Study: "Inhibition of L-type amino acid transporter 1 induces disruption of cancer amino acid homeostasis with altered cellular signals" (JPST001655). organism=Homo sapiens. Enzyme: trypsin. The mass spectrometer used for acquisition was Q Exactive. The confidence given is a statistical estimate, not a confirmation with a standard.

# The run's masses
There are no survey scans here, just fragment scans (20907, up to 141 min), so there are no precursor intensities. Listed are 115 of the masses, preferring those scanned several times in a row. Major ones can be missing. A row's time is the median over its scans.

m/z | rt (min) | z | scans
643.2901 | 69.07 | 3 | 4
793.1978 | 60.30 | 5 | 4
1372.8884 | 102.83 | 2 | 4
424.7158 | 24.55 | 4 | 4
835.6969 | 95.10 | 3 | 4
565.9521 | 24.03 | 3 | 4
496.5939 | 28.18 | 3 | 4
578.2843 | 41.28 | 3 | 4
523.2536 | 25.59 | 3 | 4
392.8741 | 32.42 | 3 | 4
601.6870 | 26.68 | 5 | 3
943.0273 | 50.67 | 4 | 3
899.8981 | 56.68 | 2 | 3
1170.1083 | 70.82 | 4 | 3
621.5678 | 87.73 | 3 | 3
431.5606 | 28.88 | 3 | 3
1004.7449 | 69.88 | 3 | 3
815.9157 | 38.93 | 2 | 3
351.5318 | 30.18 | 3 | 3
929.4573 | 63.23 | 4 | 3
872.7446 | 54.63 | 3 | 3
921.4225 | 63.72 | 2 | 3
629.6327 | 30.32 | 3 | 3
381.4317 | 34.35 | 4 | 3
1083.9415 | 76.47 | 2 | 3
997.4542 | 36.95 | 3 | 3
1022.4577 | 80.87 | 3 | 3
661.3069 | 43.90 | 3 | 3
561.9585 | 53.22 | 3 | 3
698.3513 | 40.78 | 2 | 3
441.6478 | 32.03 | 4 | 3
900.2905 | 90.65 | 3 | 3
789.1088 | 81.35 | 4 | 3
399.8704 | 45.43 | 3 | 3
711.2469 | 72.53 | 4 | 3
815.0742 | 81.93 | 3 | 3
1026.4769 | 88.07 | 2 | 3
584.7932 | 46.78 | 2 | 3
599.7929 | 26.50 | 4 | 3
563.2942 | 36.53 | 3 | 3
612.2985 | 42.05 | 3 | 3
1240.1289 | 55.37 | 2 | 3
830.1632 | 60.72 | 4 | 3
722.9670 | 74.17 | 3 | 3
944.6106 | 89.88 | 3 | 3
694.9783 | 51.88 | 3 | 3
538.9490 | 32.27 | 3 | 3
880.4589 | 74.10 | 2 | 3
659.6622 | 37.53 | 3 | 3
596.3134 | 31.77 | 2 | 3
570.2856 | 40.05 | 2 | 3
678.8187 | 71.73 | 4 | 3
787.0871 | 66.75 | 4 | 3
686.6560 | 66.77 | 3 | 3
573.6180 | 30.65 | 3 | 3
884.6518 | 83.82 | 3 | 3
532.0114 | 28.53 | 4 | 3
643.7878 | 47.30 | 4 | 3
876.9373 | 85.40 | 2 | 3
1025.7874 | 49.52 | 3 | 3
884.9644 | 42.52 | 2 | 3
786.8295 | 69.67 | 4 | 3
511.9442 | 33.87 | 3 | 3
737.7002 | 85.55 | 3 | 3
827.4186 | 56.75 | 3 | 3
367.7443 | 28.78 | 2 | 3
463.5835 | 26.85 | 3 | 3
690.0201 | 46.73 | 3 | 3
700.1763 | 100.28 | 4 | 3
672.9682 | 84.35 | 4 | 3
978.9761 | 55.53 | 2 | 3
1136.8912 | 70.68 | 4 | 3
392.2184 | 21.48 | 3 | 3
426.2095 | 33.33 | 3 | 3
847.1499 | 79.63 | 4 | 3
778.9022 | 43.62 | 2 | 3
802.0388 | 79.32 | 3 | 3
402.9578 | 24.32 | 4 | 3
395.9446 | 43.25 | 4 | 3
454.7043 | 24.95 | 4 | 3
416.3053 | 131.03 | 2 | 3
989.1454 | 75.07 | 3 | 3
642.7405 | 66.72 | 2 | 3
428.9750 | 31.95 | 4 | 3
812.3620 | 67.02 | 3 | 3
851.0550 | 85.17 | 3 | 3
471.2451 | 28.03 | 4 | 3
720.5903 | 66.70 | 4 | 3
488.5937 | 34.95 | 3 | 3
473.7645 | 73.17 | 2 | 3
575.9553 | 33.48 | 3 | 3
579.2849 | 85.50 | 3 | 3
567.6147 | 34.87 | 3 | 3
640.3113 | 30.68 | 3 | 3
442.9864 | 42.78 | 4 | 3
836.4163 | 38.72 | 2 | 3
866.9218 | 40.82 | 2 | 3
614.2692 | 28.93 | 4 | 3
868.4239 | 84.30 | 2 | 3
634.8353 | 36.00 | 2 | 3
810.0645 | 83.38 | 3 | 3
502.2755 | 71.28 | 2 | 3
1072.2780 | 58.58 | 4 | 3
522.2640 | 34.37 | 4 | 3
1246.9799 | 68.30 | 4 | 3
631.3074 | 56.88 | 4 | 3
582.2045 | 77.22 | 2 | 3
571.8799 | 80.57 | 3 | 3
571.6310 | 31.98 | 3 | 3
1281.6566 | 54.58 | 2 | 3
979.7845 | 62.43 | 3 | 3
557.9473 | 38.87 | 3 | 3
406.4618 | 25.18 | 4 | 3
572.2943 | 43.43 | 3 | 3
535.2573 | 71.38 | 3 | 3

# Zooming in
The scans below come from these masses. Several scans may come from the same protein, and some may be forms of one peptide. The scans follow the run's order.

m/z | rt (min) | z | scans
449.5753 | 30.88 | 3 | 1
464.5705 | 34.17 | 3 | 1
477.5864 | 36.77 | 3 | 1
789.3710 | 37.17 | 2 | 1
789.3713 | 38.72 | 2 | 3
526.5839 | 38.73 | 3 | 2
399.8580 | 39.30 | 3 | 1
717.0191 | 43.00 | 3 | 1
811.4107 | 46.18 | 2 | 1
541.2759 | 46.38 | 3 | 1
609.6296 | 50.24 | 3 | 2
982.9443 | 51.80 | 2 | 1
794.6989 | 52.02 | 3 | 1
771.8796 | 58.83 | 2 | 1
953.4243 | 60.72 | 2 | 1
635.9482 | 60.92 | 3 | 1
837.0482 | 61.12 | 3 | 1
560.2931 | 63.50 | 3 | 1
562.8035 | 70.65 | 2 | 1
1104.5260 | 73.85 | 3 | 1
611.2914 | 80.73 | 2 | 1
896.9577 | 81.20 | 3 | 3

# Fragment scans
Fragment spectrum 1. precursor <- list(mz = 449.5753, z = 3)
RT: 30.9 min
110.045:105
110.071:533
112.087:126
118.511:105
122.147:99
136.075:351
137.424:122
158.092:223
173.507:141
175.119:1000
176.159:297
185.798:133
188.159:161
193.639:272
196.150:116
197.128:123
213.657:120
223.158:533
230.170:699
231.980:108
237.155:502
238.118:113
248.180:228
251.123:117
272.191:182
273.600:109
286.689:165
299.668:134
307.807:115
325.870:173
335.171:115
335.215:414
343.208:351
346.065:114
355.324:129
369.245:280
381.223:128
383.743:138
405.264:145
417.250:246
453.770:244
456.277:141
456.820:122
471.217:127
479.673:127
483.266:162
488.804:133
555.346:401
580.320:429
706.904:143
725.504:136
Peptide: (tmt)-RSVPPAS(ph)PAR
Probability correct: 99%
Protein: Scavenger receptor class F member 2 (SCARF2, Q96GP6)
Fragment annotation: y1+ = 175.119, tag ion = 230.170, b2++ = 237.155, y6-H3PO4+ = 580.320, b4++ = 335.215, b3-NH3+ = 555.346, y3+ = 343.208, b1++ = 193.639, b7-H3PO4++ = 453.770, y1-NH3+ = 158.092, b3++ = 286.689, y5-H3PO4+ = 483.266, b2-NH3+ = 456.277, b5++ = 383.743, Imm-R-NH3 = 112.087

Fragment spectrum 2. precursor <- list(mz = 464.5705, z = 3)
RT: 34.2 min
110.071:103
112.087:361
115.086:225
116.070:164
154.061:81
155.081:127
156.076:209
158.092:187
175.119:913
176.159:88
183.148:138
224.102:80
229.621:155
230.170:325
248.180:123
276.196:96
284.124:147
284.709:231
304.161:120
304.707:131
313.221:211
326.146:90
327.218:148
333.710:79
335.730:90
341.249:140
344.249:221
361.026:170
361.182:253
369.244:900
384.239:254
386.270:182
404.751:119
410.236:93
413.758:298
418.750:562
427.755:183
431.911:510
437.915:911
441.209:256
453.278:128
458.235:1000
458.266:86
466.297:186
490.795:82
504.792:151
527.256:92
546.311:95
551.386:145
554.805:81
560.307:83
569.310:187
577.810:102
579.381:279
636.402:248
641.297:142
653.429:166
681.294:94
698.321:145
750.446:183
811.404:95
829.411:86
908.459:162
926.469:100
Peptide: (tmt)-RPLGNS(ph)PGER
Probability correct: 99%
Protein: Zinc finger protein 3 (ZNF3, P17036)
Fragment annotation: y4+ = 458.235, y1+ = 175.119, b6-H3PO4++ = 418.750, precursor-H3PO4+++ = 431.911, Imm-R-NH3 = 112.087, tag ion = 230.170, b3-NH3+ = 579.381, y4-NH3+ = 441.209, b5++ = 384.239, y3+ = 361.182, b4-NH3+ = 636.402, y1-NH3+ = 158.092, b2-NH3+ = 466.297, b5-NH3+ = 750.446, b1+ = 386.270, b4+ = 653.429, y9-H3PO4+ = 908.459, y4++ = 229.621, b4++ = 327.218, internal PGE = 284.124, y7-H3PO4+ = 698.321, y6-H3PO4+ = 641.297, internal PG = 155.081, y2+ = 304.161, y8-H3PO4+ = 811.404, y5-H3PO4+ = 527.256, b9-H3PO4++ = 560.307

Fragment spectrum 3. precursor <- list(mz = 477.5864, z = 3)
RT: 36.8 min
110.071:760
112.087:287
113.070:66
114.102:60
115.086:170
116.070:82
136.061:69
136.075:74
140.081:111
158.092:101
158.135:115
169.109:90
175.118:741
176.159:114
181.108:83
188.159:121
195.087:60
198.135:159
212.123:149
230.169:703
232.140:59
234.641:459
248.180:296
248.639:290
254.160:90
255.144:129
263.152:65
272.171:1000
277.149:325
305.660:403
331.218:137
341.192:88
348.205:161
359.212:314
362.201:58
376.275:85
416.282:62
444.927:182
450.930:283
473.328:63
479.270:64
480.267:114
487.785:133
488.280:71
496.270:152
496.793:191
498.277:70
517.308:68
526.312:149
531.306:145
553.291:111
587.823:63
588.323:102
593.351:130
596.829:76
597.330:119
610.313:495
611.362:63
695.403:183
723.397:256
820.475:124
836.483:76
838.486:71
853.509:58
Peptide: (tmt)-EHGGLIRS(ph)PR
Probability correct: 99%
Protein: Splicing factor U2AF 65 kDa subunit (U2AF2, P26368)
Fragment annotation: y2+ = 272.171, Imm-H = 110.071, y1+ = 175.118, tag ion = 230.169, b4+ = 610.313, b4++ = 305.660, b3++ = 277.149, b1+ = 359.212, b2++ = 248.639, Imm-R-NH3 = 112.087, b5+ = 723.397, b7++ = 496.793, a5+ = 695.403, precursor-H3PO4+++ = 444.927, b2+ = 496.270, b8-H3PO4++ = 531.306, a1+ = 331.218, b7-H2O++ = 487.785, y2-NH3+ = 255.144, b3+ = 553.291, y1-NH3+ = 158.092, y2-H2O+ = 254.160, y3-H3PO4+ = 341.192, b6+ = 836.483, b7-NH3++ = 488.280, internal HG = 195.087, b5++ = 362.201

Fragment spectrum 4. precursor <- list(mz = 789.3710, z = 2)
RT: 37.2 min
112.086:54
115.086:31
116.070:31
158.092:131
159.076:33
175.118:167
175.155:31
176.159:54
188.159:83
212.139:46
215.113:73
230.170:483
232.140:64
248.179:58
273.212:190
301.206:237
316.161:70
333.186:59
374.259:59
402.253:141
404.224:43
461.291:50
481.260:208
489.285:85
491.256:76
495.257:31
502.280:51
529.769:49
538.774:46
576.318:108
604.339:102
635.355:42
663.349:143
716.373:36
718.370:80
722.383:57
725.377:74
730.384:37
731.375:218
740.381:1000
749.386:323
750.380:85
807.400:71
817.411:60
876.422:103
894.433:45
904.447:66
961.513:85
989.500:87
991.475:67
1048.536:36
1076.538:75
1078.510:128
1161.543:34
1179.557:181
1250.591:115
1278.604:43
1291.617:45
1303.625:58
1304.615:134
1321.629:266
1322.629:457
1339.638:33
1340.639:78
Peptide: (tmt)-ATSSSSGS(ph)LSATGR
Probability correct: 98%
Protein: Lamin-B2 (LMNB2, Q03252)
Fragment annotation: precursor-H3PO4++ = 740.381, tag ion = 230.170, b1+ = 301.206, a1+ = 273.212, y13-H3PO4+ = 1179.557, y1+ = 175.118, b5+ = 663.349, b2+ = 402.253, y1-NH3+ = 158.092, y12-H3PO4+ = 1078.510, b4+ = 576.318, b8-H3PO4+ = 876.422, y6+ = 604.339, b9-H3PO4+ = 989.500, b6+ = 750.380, b3+ = 489.285, y5+ = 491.256, b10-H3PO4+ = 1076.538, y2-NH3+ = 215.113, b7+ = 807.400, y3-NH3+ = 316.161, y11-H3PO4+ = 991.475, y10-H3PO4+ = 904.447, y2+ = 232.140, y9-H3PO4+ = 817.411, y3+ = 333.186, a2+ = 374.259, a6+ = 722.383, Imm-R-NH3 = 112.086, a3+ = 461.291, y4+ = 404.224, a5+ = 635.355, y8-H3PO4+ = 730.384, internal SA = 159.076

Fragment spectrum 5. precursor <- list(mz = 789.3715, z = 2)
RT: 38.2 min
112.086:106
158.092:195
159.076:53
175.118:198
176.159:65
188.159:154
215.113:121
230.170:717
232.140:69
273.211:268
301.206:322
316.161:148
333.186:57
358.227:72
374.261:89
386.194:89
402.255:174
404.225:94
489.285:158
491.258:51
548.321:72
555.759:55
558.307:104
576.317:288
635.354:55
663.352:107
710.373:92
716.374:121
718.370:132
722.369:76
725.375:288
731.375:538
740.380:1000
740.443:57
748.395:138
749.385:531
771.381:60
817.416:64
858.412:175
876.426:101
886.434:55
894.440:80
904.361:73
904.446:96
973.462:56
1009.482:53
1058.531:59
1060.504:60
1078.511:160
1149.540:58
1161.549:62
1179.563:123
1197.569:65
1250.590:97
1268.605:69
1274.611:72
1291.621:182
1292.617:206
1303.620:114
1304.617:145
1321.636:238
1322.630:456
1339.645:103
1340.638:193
Same precursor as scan 4. A modification may sit on another residue here, which would move the fragments between the two sites. Shared peaks include that scan's b3+, b4+, b5+, y1+, y2+, y3+, y4+ and y5+.
Peptide: (tmt)-ATSSSS(ph)GSLSATGR
Probability correct: 95%
Protein: Lamin-B2 (LMNB2, Q03252)
Fragment annotation: precursor-H3PO4++ = 740.380, tag ion = 230.170, y8-NH3+ = 731.375, b1+ = 301.206, b4+ = 576.317, a1+ = 273.211, y1+ = 175.118, y1-NH3+ = 158.092, b2+ = 402.255, y12-H3PO4+ = 1078.511, b3+ = 489.285, y3-NH3+ = 316.161, y8+ = 748.395, y13-H3PO4+ = 1179.563, y2-NH3+ = 215.113, b5+ = 663.352, Imm-R-NH3 = 112.086, b4-H2O+ = 558.307, b8-H3PO4+ = 876.426, y10-H3PO4+ = 904.446, y4+ = 404.225, a2+ = 374.261, a4+ = 548.321, y2+ = 232.140, y9-H3PO4+ = 817.416, y3+ = 333.186, a5+ = 635.354, internal SA = 159.076, y5+ = 491.258

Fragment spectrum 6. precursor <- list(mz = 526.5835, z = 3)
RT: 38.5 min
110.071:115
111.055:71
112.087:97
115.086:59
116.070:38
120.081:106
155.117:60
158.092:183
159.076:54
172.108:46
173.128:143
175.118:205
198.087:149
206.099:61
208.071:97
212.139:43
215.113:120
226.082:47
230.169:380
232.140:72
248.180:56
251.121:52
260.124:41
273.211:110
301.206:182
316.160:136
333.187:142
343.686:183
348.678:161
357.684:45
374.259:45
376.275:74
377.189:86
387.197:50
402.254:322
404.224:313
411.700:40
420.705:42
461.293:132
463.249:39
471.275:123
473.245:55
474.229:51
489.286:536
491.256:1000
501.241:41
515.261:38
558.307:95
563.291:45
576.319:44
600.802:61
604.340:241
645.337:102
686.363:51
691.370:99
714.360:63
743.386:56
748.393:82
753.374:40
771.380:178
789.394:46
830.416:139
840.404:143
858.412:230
Same neutral mass as scan 5, at another charge and at about the same time. A modification may sit on another residue here, which would move the fragments between the two sites. The peaks in common include scan 5's b3+, b4+, y1+, y2+, y3+, y4+, y5+ and y8+.
Peptide: (tmt)-ATSSS(ph)SGSLSATGR
Probability correct: 55%
Next best: (tmt)-ATSSSS(ph)GSLSATGR [40%]
Protein: Lamin-B2 (LMNB2, Q03252)
Fragment annotation for the first candidate: y5+ = 491.256, b3+ = 489.286, tag ion = 230.169, b2+ = 402.254, y4+ = 404.224, y6+ = 604.340, y1+ = 175.118, y1-NH3+ = 158.092, b1+ = 301.206, y3+ = 333.187, y3-NH3+ = 316.160, a3+ = 461.293, b3-H2O+ = 471.275, y2-NH3+ = 215.113, a1+ = 273.211, b5-H3PO4+ = 645.337, y7+ = 691.370, Imm-R-NH3 = 112.087, b4-H2O+ = 558.307, y8+ = 748.393, y2+ = 232.140, y5-H2O+ = 473.245, internal SA = 159.076, y5-NH3+ = 474.229, y4-NH3+ = 387.197, b7-H3PO4+ = 789.394, a2+ = 374.259, b4+ = 576.319, internal SAT = 260.124

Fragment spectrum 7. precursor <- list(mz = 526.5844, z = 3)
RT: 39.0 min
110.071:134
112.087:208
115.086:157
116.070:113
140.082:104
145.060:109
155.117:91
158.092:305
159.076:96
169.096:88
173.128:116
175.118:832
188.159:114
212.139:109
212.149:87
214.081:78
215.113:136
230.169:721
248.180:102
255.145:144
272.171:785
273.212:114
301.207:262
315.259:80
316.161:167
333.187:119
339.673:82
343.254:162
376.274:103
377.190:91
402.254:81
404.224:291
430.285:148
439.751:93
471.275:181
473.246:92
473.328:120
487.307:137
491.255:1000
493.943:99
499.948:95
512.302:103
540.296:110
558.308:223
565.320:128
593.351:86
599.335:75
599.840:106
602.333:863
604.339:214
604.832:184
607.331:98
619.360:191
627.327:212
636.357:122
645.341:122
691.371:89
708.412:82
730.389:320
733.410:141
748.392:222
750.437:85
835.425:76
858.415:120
Same neutral mass as scan 5, at another charge. A modification may sit on another residue here, which would move the fragments between the two sites. The peaks in common include that scan's b1+, b2+, y1+, y3+, y4+, y5+ and y8+.
Peptide: (tmt)-ATS(ph)SSSGSLSATGR
Probability correct: 50%
Next best: (tmt)-ATSS(ph)SSGSLSATGR [20%]; (tmt)-ATSSS(ph)SGSLSATGR [20%]
Protein: Lamin-B2 (LMNB2, Q03252)
Fragment annotation for the first candidate: y5+ = 491.255, y1+ = 175.118, tag ion = 230.169, y8-H2O+ = 730.389, y1-NH3+ = 158.092, y4+ = 404.224, b1+ = 301.207, b4-H3PO4+ = 558.308, y8+ = 748.392, y6+ = 604.339, Imm-R-NH3 = 112.087, b3-H3PO4+ = 471.275, y3-NH3+ = 316.161, y2-NH3+ = 215.113, b5-H3PO4+ = 645.341, y3+ = 333.187, a1+ = 273.212, y5-H2O+ = 473.246, y7+ = 691.371, b2+ = 402.254, y9+ = 835.425

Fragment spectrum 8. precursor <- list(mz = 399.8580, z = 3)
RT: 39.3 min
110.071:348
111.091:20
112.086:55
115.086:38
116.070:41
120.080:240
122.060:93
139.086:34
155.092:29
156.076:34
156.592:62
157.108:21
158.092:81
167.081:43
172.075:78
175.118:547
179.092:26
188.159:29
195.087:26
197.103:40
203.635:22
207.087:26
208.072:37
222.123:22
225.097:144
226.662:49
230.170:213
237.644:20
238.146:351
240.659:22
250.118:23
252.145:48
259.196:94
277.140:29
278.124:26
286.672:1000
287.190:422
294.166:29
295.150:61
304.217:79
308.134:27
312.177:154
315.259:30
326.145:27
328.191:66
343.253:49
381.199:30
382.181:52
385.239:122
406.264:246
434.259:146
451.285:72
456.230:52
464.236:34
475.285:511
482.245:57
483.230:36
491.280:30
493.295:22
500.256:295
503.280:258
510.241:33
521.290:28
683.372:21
Peptide: (tmt)-GS(ph)FGEVHR
Probability correct: 85%
Next best: (tmt)-GFS(ph)GEVHR [5%]
Protein: Mitogen-activated protein kinase kinase kinase 14 (MAP3K14, Q99558)
Fragment annotation for the first candidate: y1+ = 175.118, b1+ = 287.190, Imm-H = 110.071, b3-H3PO4+ = 503.280, Imm-F = 120.080, tag ion = 230.170, y2+ = 312.177, a1+ = 259.196, y1-NH3+ = 158.092, y2++ = 156.592, y2-NH3+ = 295.150, Imm-R-NH3 = 112.086, y2-H2O+ = 294.166, y1-H2O+ = 157.108

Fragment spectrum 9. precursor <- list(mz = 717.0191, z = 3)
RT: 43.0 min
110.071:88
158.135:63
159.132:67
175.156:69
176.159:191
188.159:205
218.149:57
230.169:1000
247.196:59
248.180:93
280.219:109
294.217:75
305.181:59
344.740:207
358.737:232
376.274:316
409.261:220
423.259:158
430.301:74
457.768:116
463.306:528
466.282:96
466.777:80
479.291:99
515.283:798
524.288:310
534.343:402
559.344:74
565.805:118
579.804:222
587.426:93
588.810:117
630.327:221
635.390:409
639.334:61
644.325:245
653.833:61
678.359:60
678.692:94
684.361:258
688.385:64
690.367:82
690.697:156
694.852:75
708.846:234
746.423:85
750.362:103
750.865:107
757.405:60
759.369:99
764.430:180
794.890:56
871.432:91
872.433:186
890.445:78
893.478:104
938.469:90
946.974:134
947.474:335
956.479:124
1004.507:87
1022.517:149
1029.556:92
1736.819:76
Peptide: (tmt)-K(tmt)EES(ph)DEEETASK(tmt)
Probability correct: 99%
Protein: Uncharacterized protein KIAA1671 (KIAA1671, Q9BY89)
Fragment annotation: tag ion = 230.169, b5-H3PO4++ = 515.283, y2+ = 463.306, y4+ = 635.390, y3+ = 534.343, y1+ = 376.274, precursor-H3PO4+++ = 684.361, b7-H3PO4++ = 644.325, b8-H3PO4++ = 708.846, b2++ = 358.737, b6-H3PO4++ = 579.804, y5+ = 764.430, b3++ = 423.259, y7+ = 1022.517, b4-H3PO4++ = 457.768, y6+ = 893.478, b9-H3PO4++ = 759.369, b1+ = 587.426, b5-H3PO4+ = 1029.556, y7-H2O+ = 1004.507, y5-H2O+ = 746.423, b1++ = 294.217, b10-H3PO4++ = 794.890

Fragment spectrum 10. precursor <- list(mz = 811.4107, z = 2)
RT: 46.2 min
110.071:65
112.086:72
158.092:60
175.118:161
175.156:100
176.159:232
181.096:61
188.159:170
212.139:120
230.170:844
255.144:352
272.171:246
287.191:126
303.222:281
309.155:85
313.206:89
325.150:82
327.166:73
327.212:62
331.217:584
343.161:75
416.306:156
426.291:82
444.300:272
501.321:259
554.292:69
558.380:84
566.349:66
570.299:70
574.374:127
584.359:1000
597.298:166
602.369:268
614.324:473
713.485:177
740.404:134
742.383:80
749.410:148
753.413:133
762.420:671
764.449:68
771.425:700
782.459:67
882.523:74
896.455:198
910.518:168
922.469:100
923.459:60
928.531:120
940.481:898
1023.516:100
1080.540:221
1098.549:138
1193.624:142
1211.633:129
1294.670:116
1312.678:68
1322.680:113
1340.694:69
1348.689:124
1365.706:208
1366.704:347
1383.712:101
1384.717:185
Peptide: (tmt)-TLGT(ph)PTQPGSTPR
Probability correct: 95%
Protein: Nucleoporin NUP35 (NUP35, Q8NFH5)
Fragment annotation: b4-H3PO4+ = 584.359, y9+ = 940.481, tag ion = 230.170, precursor-H3PO4++ = 762.420, b1+ = 331.217, y6+ = 614.324, y2-NH3+ = 255.144, a1+ = 303.222, b2+ = 444.300, b3+ = 501.321, y2+ = 272.171, y11-H3PO4+ = 1080.540, b7-H3PO4+ = 910.518, y6-NH3+ = 597.298, y1+ = 175.118, a2+ = 416.306, y12-H3PO4+ = 1193.624, y9-H2O+ = 922.469, y10-H3PO4+ = 1023.516, internal PTQ-H2O = 309.155, b2-H2O+ = 426.291, y7+ = 742.383, internal PGST = 343.161, internal PTQ = 327.166, Imm-R-NH3 = 112.086, b6-H3PO4+ = 782.459, y1-NH3+ = 158.092, y9-NH3+ = 923.459

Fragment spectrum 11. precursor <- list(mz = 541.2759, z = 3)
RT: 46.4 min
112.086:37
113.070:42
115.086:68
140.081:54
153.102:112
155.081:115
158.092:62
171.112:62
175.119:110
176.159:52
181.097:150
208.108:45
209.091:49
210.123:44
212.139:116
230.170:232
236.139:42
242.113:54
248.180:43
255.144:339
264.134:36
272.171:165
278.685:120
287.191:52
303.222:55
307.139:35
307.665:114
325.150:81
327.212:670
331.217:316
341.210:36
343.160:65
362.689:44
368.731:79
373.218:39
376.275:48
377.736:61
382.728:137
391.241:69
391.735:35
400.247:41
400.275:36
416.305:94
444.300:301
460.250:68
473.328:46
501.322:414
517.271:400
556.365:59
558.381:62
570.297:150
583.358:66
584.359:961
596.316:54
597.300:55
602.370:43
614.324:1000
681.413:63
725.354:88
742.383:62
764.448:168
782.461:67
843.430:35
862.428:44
Same neutral mass as scan 10, at another charge and at about the same time. The peaks in common include that scan's b1+, b2+, b3+, y1+, y2+, y6+ and y7+.
Peptide: (tmt)-TLGT(ph)PTQPGSTPR
Probability correct: 95%
Protein: Nucleoporin NUP35 (NUP35, Q8NFH5)
Fragment annotation: y6+ = 614.324, b4-H3PO4+ = 584.359, b3+ = 501.322, y5+ = 517.271, y2-NH3+ = 255.144, b1+ = 331.217, b2+ = 444.300, tag ion = 230.170, y2+ = 272.171, internal PG = 155.081, y6++ = 307.665, y1+ = 175.119, a2+ = 416.305, y7-NH3+ = 725.354, y4+ = 460.250, b6-H3PO4+ = 782.461, internal PGST = 343.160, b5-H3PO4+ = 681.413, y7+ = 742.383, internal LG = 171.112, y1-NH3+ = 158.092, a1+ = 303.222, y6-NH3+ = 597.300, internal PGS = 242.113, y6-H2O+ = 596.316, a3+ = 473.328, b6-H2O+ = 862.428, y7-H2O++ = 362.689, y3+ = 373.218, Imm-R-NH3 = 112.086, y8+ = 843.430

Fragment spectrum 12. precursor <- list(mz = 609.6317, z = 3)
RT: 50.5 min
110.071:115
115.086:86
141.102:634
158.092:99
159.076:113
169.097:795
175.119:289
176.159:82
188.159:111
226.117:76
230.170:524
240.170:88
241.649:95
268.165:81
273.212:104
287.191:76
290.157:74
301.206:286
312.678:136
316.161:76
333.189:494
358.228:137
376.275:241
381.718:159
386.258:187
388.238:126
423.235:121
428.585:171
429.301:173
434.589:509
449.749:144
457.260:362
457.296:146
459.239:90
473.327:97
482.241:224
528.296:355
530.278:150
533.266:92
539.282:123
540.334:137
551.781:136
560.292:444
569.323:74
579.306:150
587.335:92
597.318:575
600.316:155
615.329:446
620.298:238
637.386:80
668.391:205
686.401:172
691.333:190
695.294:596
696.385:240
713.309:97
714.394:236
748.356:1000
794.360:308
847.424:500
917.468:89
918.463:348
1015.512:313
Peptide: (tmt)-ASS(ph)ASVPAVGASAEGTR
Probability correct: 95%
Protein: Pantothenate kinase 2, mitochondrial (PANK2, Q9BZ23)
Fragment annotation: y8+ = 748.356, internal PA = 169.097, internal PA-CO = 141.102, b5-H2O+ = 695.294, tag ion = 230.170, y9+ = 847.424, y3+ = 333.189, b5-H3PO4+ = 615.329, b3-H3PO4+ = 457.260, b4-H3PO4+ = 528.296, y10+ = 918.463, y11+ = 1015.512, b6-H2O+ = 794.360, y1+ = 175.119, b1+ = 301.206, y6+ = 620.298, b6-H3PO4+ = 714.394, y7+ = 691.333, b2+ = 388.238, internal AS = 159.076, a1+ = 273.212, y1-NH3+ = 158.092, b5+ = 713.309, y5+ = 533.266, internal VPA = 268.165, y3-NH3+ = 316.161

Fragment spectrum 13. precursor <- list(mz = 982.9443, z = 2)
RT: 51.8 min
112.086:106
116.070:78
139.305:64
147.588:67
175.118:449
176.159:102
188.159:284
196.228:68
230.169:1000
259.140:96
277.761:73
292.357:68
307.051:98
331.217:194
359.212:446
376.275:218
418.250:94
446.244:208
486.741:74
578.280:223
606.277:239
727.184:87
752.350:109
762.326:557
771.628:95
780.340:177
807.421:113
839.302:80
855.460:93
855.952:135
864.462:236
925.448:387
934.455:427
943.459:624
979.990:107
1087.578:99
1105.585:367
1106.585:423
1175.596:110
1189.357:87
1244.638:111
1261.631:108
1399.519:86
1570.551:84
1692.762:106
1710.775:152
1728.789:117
Peptide: (tmt)-ESC(cam)SS(ph)PSTVGSSLTTR
Probability correct: 40%
Next best: (tmt)-ESC(cam)S(ph)SPSTVGSSLTTR [10%]; (tmt)-ESC(cam)SSPS(ph)TVGSSLTTR [10%]; (tmt)-ESC(cam)SSPSTVGS(ph)SLTTR [5%]
Protein: BRCA2-interacting transcriptional repressor EMSY (EMSY, Q7Z589), if the peptide is right
Fragment annotation for the first candidate: tag ion = 230.169, b5-H3PO4+ = 762.326, y1+ = 175.118, b1+ = 359.212, y11+ M+1 = 1106.585, y11+ = 1105.585, b3+ = 606.277, a3+ = 578.280, b2+ = 446.244, a1+ = 331.217, y13-H3PO4+ = 1261.631, Imm-R-NH3 = 112.086, y11-H2O+ = 1087.578, y2-NH3+ = 259.140, a2+ = 418.250

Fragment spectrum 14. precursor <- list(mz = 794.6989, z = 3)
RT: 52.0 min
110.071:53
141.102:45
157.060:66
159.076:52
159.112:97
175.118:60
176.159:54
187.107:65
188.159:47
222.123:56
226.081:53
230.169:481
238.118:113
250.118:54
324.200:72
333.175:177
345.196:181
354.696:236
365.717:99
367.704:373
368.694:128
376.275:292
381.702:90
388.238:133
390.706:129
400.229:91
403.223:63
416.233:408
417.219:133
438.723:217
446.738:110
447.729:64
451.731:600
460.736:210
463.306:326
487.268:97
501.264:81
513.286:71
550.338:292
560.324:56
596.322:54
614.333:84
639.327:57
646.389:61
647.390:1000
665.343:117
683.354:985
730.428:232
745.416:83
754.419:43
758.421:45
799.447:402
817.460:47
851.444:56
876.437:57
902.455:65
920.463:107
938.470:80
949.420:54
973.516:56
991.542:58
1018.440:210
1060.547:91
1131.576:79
Peptide: (tmt)-DAPTS(ph)PASVASSSST(ph)PSSK(tmt)
Probability correct: 90%
Protein: Transducin-like enhancer protein 3 (TLE3, Q04726)
Fragment annotation: y4+ = 647.390, b5-H3PO4+ = 683.354, tag ion = 230.169, b2+ = 416.233, y2+ = 463.306, y1+ = 376.275, y3+ = 550.338, y5-H3PO4+ = 730.428, b8-H2O+ = 1018.440, b1+ = 345.196, a2+ = 388.238, y5-H3PO4++ = 365.717, internal SV-CO = 159.112, b4+ = 614.333, b8-H3PO4+ = 938.470, y4++ = 324.200, b3+ = 513.286, internal SV = 187.107, b7-H3PO4+ = 851.444, b4-H2O+ = 596.322, b7+ = 949.420, internal AS = 159.076, y6-H3PO4+ = 817.460

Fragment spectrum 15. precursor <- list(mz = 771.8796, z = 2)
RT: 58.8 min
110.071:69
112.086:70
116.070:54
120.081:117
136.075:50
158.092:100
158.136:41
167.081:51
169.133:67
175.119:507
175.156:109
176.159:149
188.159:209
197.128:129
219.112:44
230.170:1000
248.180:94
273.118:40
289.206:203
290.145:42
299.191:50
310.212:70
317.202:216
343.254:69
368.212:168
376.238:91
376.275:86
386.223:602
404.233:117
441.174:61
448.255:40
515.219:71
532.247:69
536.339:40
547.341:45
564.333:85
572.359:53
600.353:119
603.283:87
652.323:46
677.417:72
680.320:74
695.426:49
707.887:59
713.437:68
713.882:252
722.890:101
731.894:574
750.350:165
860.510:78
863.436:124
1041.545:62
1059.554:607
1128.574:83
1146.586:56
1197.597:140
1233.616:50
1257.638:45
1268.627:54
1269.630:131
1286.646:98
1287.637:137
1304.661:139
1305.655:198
Peptide: (tmt)-SS(ph)PVIFAGGQDR
Probability correct: 95%
Protein: Poly(rC)-binding protein 2 (PCBP2, Q15366)
Fragment annotation: tag ion = 230.170, y10+ = 1059.554, b2-H3PO4+ = 386.223, y1+ = 175.119, b1+ = 317.202, a1+ = 289.206, y7+ = 750.350, y8+ = 863.436, Imm-F = 120.081, precursor-H3PO4++ = 722.890, y1-NH3+ = 158.092, y6+ = 603.283, y11-H3PO4+ = 1128.574, b4+ = 680.320, y5-NH3+ = 515.219, Imm-R-NH3 = 112.086, internal PVI = 310.212, y5+ = 532.247, y10-H2O+ = 1041.545, b5-H3PO4+ = 695.426, a4+ = 652.323, y2+ = 290.145, y2-NH3+ = 273.118

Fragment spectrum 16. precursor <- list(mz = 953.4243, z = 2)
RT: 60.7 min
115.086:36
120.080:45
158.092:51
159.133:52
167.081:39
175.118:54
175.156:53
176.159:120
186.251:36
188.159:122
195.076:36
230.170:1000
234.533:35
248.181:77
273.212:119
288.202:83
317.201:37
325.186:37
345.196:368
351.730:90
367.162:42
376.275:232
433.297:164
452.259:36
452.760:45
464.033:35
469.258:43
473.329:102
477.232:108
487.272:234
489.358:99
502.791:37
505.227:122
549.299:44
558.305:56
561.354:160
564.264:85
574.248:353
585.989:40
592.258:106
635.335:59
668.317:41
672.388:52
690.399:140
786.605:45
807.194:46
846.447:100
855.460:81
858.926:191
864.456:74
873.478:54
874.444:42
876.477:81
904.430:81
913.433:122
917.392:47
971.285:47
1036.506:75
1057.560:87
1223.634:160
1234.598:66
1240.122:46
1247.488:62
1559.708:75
Peptide: (tmt)-DC(cam)S(ph)PTC(cam)WEQGK(tmt)
Probability correct: 85%
Next best: (tmt)-DC(cam)SPT(ph)C(cam)WEQGK(tmt) [5%]
Protein: Inactive tyrosine-protein kinase PRAG1 (PRAG1, Q86YV5)
Fragment annotation for the first candidate: tag ion = 230.170, b1+ = 345.196, b3-H3PO4+ = 574.248, y1+ = 376.275, y2+ = 433.297, y3+ = 561.354, y4+ = 690.399, b2+ = 505.227, a2+ = 477.232, y5+ = 876.477, precursor-H3PO4++ = 904.430, y6+ = 1036.506, y8+ = 1234.598, b8-H3PO4+ = 1247.488, y4-H2O+ = 672.388, a1+ = 317.201

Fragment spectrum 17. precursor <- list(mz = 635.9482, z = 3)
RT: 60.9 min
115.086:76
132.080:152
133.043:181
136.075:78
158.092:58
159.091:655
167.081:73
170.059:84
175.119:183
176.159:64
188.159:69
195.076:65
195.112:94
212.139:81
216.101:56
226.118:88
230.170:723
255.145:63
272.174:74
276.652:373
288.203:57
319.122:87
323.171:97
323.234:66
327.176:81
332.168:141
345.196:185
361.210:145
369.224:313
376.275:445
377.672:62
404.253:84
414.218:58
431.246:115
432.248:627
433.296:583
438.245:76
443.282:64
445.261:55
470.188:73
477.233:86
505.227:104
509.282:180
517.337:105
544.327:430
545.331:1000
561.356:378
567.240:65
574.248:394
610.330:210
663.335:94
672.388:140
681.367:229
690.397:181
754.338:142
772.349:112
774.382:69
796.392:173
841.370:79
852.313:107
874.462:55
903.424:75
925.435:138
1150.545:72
The same neutral mass as scan 16, in a different charge state and at about the same time. Recurring here: that scan's b1+, b2+, y1+, y2+, y3+ and y4+.
Peptide: (tmt)-DC(cam)S(ph)PTC(cam)WEQGK(tmt)
Probability correct: 99%
Protein: Inactive tyrosine-protein kinase PRAG1 (PRAG1, Q86YV5)
Fragment annotation: tag ion = 230.170, Imm-W = 159.091, y2+ = 433.296, y1+ = 376.275, y3-NH3+ = 544.327, b3-H3PO4+ = 574.248, y3+ = 561.356, b1+ = 345.196, y4+ = 690.397, Imm-C(cam) = 133.043, y4-H2O+ = 672.388, b5-H3PO4+ = 772.349, b5-H2O+ = 852.313, b2+ = 505.227, a2+ = 477.233

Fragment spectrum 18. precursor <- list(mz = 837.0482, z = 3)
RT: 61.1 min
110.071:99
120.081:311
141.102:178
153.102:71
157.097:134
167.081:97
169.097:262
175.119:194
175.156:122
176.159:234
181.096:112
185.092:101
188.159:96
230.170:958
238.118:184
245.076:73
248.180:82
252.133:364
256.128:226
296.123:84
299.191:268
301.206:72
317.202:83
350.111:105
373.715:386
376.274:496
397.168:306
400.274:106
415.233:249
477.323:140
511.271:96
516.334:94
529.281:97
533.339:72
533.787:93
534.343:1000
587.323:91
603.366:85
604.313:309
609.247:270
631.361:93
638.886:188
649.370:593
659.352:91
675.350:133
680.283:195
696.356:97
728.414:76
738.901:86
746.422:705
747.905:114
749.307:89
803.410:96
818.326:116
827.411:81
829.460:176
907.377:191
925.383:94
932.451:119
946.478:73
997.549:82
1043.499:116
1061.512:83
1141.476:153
Peptide: (tmt)-S(ph)PDASSAFSPAS(ph)PATPN(deam)GTK(tmt)
Probability correct: 90%
Protein: mRNA export factor GLE1 (GLE1, Q53GS7)
Fragment annotation: y3+ = 534.343, tag ion = 230.170, y5+ = 746.422, y4+ = 649.370, y1+ = 376.274, y5++ = 373.715, Imm-F = 120.081, b1+ = 397.168, b3+ = 609.247, internal PA = 169.097, y6-H2O++ = 415.233, internal SPA = 256.128, b4+ = 680.283, b7-H2O+ = 907.377, internal SPA-H2O = 238.118, internal PA-CO = 141.102, y6-H2O+ = 829.460, b9-H2O+ = 1141.476, y2+ = 477.323, internal SP-CO = 157.097, internal SP = 185.092, internal SP-H2O = 167.081, b3-H3PO4+ = 511.271, y3-H2O+ = 516.334, b7+ = 925.383, y4-H2O+ = 631.361, b5-H2O+ = 749.307, b9-H3PO4+ = 1061.512, y8-H2O+ = 997.549, b7-H3PO4+ = 827.411, y5-H2O+ = 728.414

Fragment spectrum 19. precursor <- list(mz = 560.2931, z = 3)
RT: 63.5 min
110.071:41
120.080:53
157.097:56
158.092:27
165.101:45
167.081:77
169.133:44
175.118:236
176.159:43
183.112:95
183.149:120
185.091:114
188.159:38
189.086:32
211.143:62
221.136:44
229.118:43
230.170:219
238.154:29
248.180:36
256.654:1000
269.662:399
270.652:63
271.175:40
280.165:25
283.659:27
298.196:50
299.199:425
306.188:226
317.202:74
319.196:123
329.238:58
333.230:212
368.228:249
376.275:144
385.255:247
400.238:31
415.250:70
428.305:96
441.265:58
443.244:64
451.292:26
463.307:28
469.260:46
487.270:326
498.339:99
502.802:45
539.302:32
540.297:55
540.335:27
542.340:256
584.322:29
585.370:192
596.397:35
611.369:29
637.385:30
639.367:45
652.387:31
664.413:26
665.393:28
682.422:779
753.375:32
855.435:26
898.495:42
Peptide: (tmt)-STS(ph)PVTDPSIPIR
Probability correct: 80%
Next best: (tmt)-ST(ph)SPVTDPSIPIR [15%]
Protein: ETS-related transcription factor Elf-4 (ELF4, Q99607)
Fragment annotation for the first candidate: y6+ = 682.422, b3-H3PO4+ = 487.270, y3-NH3+ = 368.228, y3+ = 385.255, y1+ = 175.118, tag ion = 230.170, y5+ = 585.370, y4+ = 498.339, b1+ = 317.202, y8+ = 898.495, y2-NH3+ = 271.175, y10-NH3++ = 539.302, b2-H2O+ = 400.238, b4-H3PO4+ = 584.322, y6-NH3+ = 665.393, y1-NH3+ = 158.092, y6-H2O+ = 664.413

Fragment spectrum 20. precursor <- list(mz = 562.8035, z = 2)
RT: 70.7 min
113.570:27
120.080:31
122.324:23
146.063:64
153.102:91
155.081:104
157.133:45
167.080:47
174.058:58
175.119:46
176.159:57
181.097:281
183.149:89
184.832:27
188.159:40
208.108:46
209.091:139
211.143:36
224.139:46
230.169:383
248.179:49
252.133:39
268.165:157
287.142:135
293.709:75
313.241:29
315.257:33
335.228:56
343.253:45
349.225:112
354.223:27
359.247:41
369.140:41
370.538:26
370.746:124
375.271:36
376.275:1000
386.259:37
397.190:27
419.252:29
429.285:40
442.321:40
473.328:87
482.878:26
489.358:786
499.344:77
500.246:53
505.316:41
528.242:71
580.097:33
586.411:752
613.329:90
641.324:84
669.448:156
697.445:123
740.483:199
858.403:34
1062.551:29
Peptide: (ac)-MIAT(ph)PLK(tmt)
Probability correct: 99%
Protein: Mis18-binding protein 1 (MIS18BP1, Q6P0N0)
Fragment annotation: y1+ = 376.275, y2+ = 489.358, y3+ = 586.411, tag ion = 230.169, y5-H3PO4+ = 740.483, y4-H3PO4+ = 669.448, b2+ = 287.142, y5-H3PO4++ = 370.746, internal PL-CO = 183.149, a1+ = 146.063, b1+ = 174.058, y4-H3PO4++ = 335.228, y1-NH3+ = 359.247, internal PL = 211.143

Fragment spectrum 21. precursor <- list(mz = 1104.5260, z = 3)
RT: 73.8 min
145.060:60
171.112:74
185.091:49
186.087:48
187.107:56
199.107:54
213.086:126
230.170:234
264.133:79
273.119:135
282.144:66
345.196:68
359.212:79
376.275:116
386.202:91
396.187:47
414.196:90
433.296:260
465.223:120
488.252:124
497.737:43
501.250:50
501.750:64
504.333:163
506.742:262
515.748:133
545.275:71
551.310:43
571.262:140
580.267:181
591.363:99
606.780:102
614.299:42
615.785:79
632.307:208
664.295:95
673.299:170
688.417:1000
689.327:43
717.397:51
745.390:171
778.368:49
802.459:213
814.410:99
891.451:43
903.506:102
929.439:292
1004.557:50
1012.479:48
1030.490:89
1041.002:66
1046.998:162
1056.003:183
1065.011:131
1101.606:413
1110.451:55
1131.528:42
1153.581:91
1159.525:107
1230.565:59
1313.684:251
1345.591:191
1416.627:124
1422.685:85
Peptide: (tmt)-EEGSLS(ph)DTEADAVSGQLPDPTTNPSAGK(tmt)
Probability correct: 95%
Protein: Leucine-rich repeat-containing protein 47 (LRRC47, Q8N1G4)
Fragment annotation: y5+ = 688.417, y9+ = 1101.606, b7-H3PO4+ = 929.439, y2+ = 433.296, y11+ = 1313.684, tag ion = 230.170, y6+ = 802.459, b4+ = 632.307, b11-H3PO4+ = 1345.591, b5+ = 745.390, y3+ = 504.333, internal SGQ = 273.119, internal PD = 213.086, b2+ = 488.252, b12-H3PO4+ = 1416.627, y1+ = 376.275, b9-H3PO4+ = 1159.525, y7+ = 903.506, b6-H3PO4+ = 814.410, y4+ = 591.363, internal SGQL = 386.202, internal PTTN = 414.196, b8-H3PO4+ = 1030.490, b1+ = 359.212, internal AV = 171.112, b3+ = 545.275, internal GS = 145.060, b10-H3PO4+ = 1230.565, internal VS = 187.107, b8-H2O+ = 1110.451, internal PT = 199.107, a5+ = 717.397, y8+ = 1004.557, internal PS = 185.091, internal GQ = 186.087, y9++ = 551.310, b4-H2O+ = 614.299

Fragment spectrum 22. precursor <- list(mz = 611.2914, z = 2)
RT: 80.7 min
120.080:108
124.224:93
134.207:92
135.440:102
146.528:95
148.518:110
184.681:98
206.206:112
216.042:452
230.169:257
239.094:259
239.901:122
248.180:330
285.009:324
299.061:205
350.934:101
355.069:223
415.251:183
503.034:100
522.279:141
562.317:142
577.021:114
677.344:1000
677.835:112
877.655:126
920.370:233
Peptide: (tmt)-GQFDY(ph)ALV
Probability correct: 99%
Protein: Cortexin-1 (CTXN1, P60606)
Fragment annotation: b4+ = 677.344, Imm-Y(ph) = 216.042, tag ion = 230.169, b5+ = 920.370, b2+ = 415.251, b3+ = 562.317, Imm-F = 120.080

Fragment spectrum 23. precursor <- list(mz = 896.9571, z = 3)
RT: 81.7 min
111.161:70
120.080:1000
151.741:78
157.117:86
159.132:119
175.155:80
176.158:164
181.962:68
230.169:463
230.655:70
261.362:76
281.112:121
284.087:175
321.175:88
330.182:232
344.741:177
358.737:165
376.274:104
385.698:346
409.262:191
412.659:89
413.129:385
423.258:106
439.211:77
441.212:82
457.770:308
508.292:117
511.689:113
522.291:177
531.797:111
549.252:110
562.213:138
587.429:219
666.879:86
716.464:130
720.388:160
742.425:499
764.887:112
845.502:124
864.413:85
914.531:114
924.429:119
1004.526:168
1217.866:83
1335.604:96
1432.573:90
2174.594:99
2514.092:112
Peptide: unidentified

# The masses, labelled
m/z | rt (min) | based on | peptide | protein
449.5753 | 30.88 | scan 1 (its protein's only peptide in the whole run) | (tmt)-RSVPPAS(ph)PAR | SCARF2 (rests on one peptide)
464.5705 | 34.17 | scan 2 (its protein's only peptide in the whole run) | (tmt)-RPLGNS(ph)PGER | ZNF3 (rests on one peptide)
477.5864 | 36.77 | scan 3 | (tmt)-EHGGLIRS(ph)PR | U2AF2
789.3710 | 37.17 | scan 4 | (tmt)-ATSSSSGS(ph)LSATGR | LMNB2
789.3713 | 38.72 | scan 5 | (tmt)-ATSSSS(ph)GSLSATGR | LMNB2
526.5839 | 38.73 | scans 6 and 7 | (tmt)-ATSSS(ph)SGSLSATGR (site uncertain) | LMNB2
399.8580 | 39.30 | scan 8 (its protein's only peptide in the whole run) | (tmt)-GS(ph)FGEVHR | MAP3K14 (rests on one peptide)
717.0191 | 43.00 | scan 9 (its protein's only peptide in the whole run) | (tmt)-K(tmt)EES(ph)DEEETASK(tmt) | KIAA1671 (rests on one peptide)
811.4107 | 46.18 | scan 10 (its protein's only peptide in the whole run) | (tmt)-TLGT(ph)PTQPGSTPR | NUP35 (rests on one peptide)
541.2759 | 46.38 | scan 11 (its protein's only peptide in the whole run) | (tmt)-TLGT(ph)PTQPGSTPR | NUP35 (rests on one peptide)
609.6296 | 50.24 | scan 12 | (tmt)-ASS(ph)ASVPAVGASAEGTR | PANK2
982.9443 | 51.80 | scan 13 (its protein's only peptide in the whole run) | (tmt)-ESC(cam)SS(ph)PSTVGSSLTTR (only a guess) | EMSY, if the peptide is right (rests on one peptide)
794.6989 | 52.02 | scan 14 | (tmt)-DAPTS(ph)PASVASSSST(ph)PSSK(tmt) | TLE3
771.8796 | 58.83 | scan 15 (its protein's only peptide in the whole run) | (tmt)-SS(ph)PVIFAGGQDR | PCBP2 (rests on one peptide)
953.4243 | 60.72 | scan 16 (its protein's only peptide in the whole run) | (tmt)-DC(cam)S(ph)PTC(cam)WEQGK(tmt) (site uncertain) | PRAG1 (rests on one peptide)
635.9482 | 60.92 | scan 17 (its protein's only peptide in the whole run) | (tmt)-DC(cam)S(ph)PTC(cam)WEQGK(tmt) | PRAG1 (rests on one peptide)
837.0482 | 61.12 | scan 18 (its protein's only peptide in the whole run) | (tmt)-S(ph)PDASSAFSPAS(ph)PATPN(deam)GTK(tmt) | GLE1 (rests on one peptide)
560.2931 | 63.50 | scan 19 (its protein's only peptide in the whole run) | (tmt)-STS(ph)PVTDPSIPIR (site uncertain) | ELF4 (rests on one peptide)
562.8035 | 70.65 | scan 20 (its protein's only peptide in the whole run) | (ac)-MIAT(ph)PLK(tmt) | MIS18BP1 (rests on one peptide)
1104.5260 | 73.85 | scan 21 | (tmt)-EEGSLS(ph)DTEADAVSGQLPDPTTNPSAGK(tmt) | LRRC47
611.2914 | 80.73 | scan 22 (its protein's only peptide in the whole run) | (tmt)-GQFDY(ph)ALV | CTXN1 (rests on one peptide)
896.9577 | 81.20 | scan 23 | unlabelled | -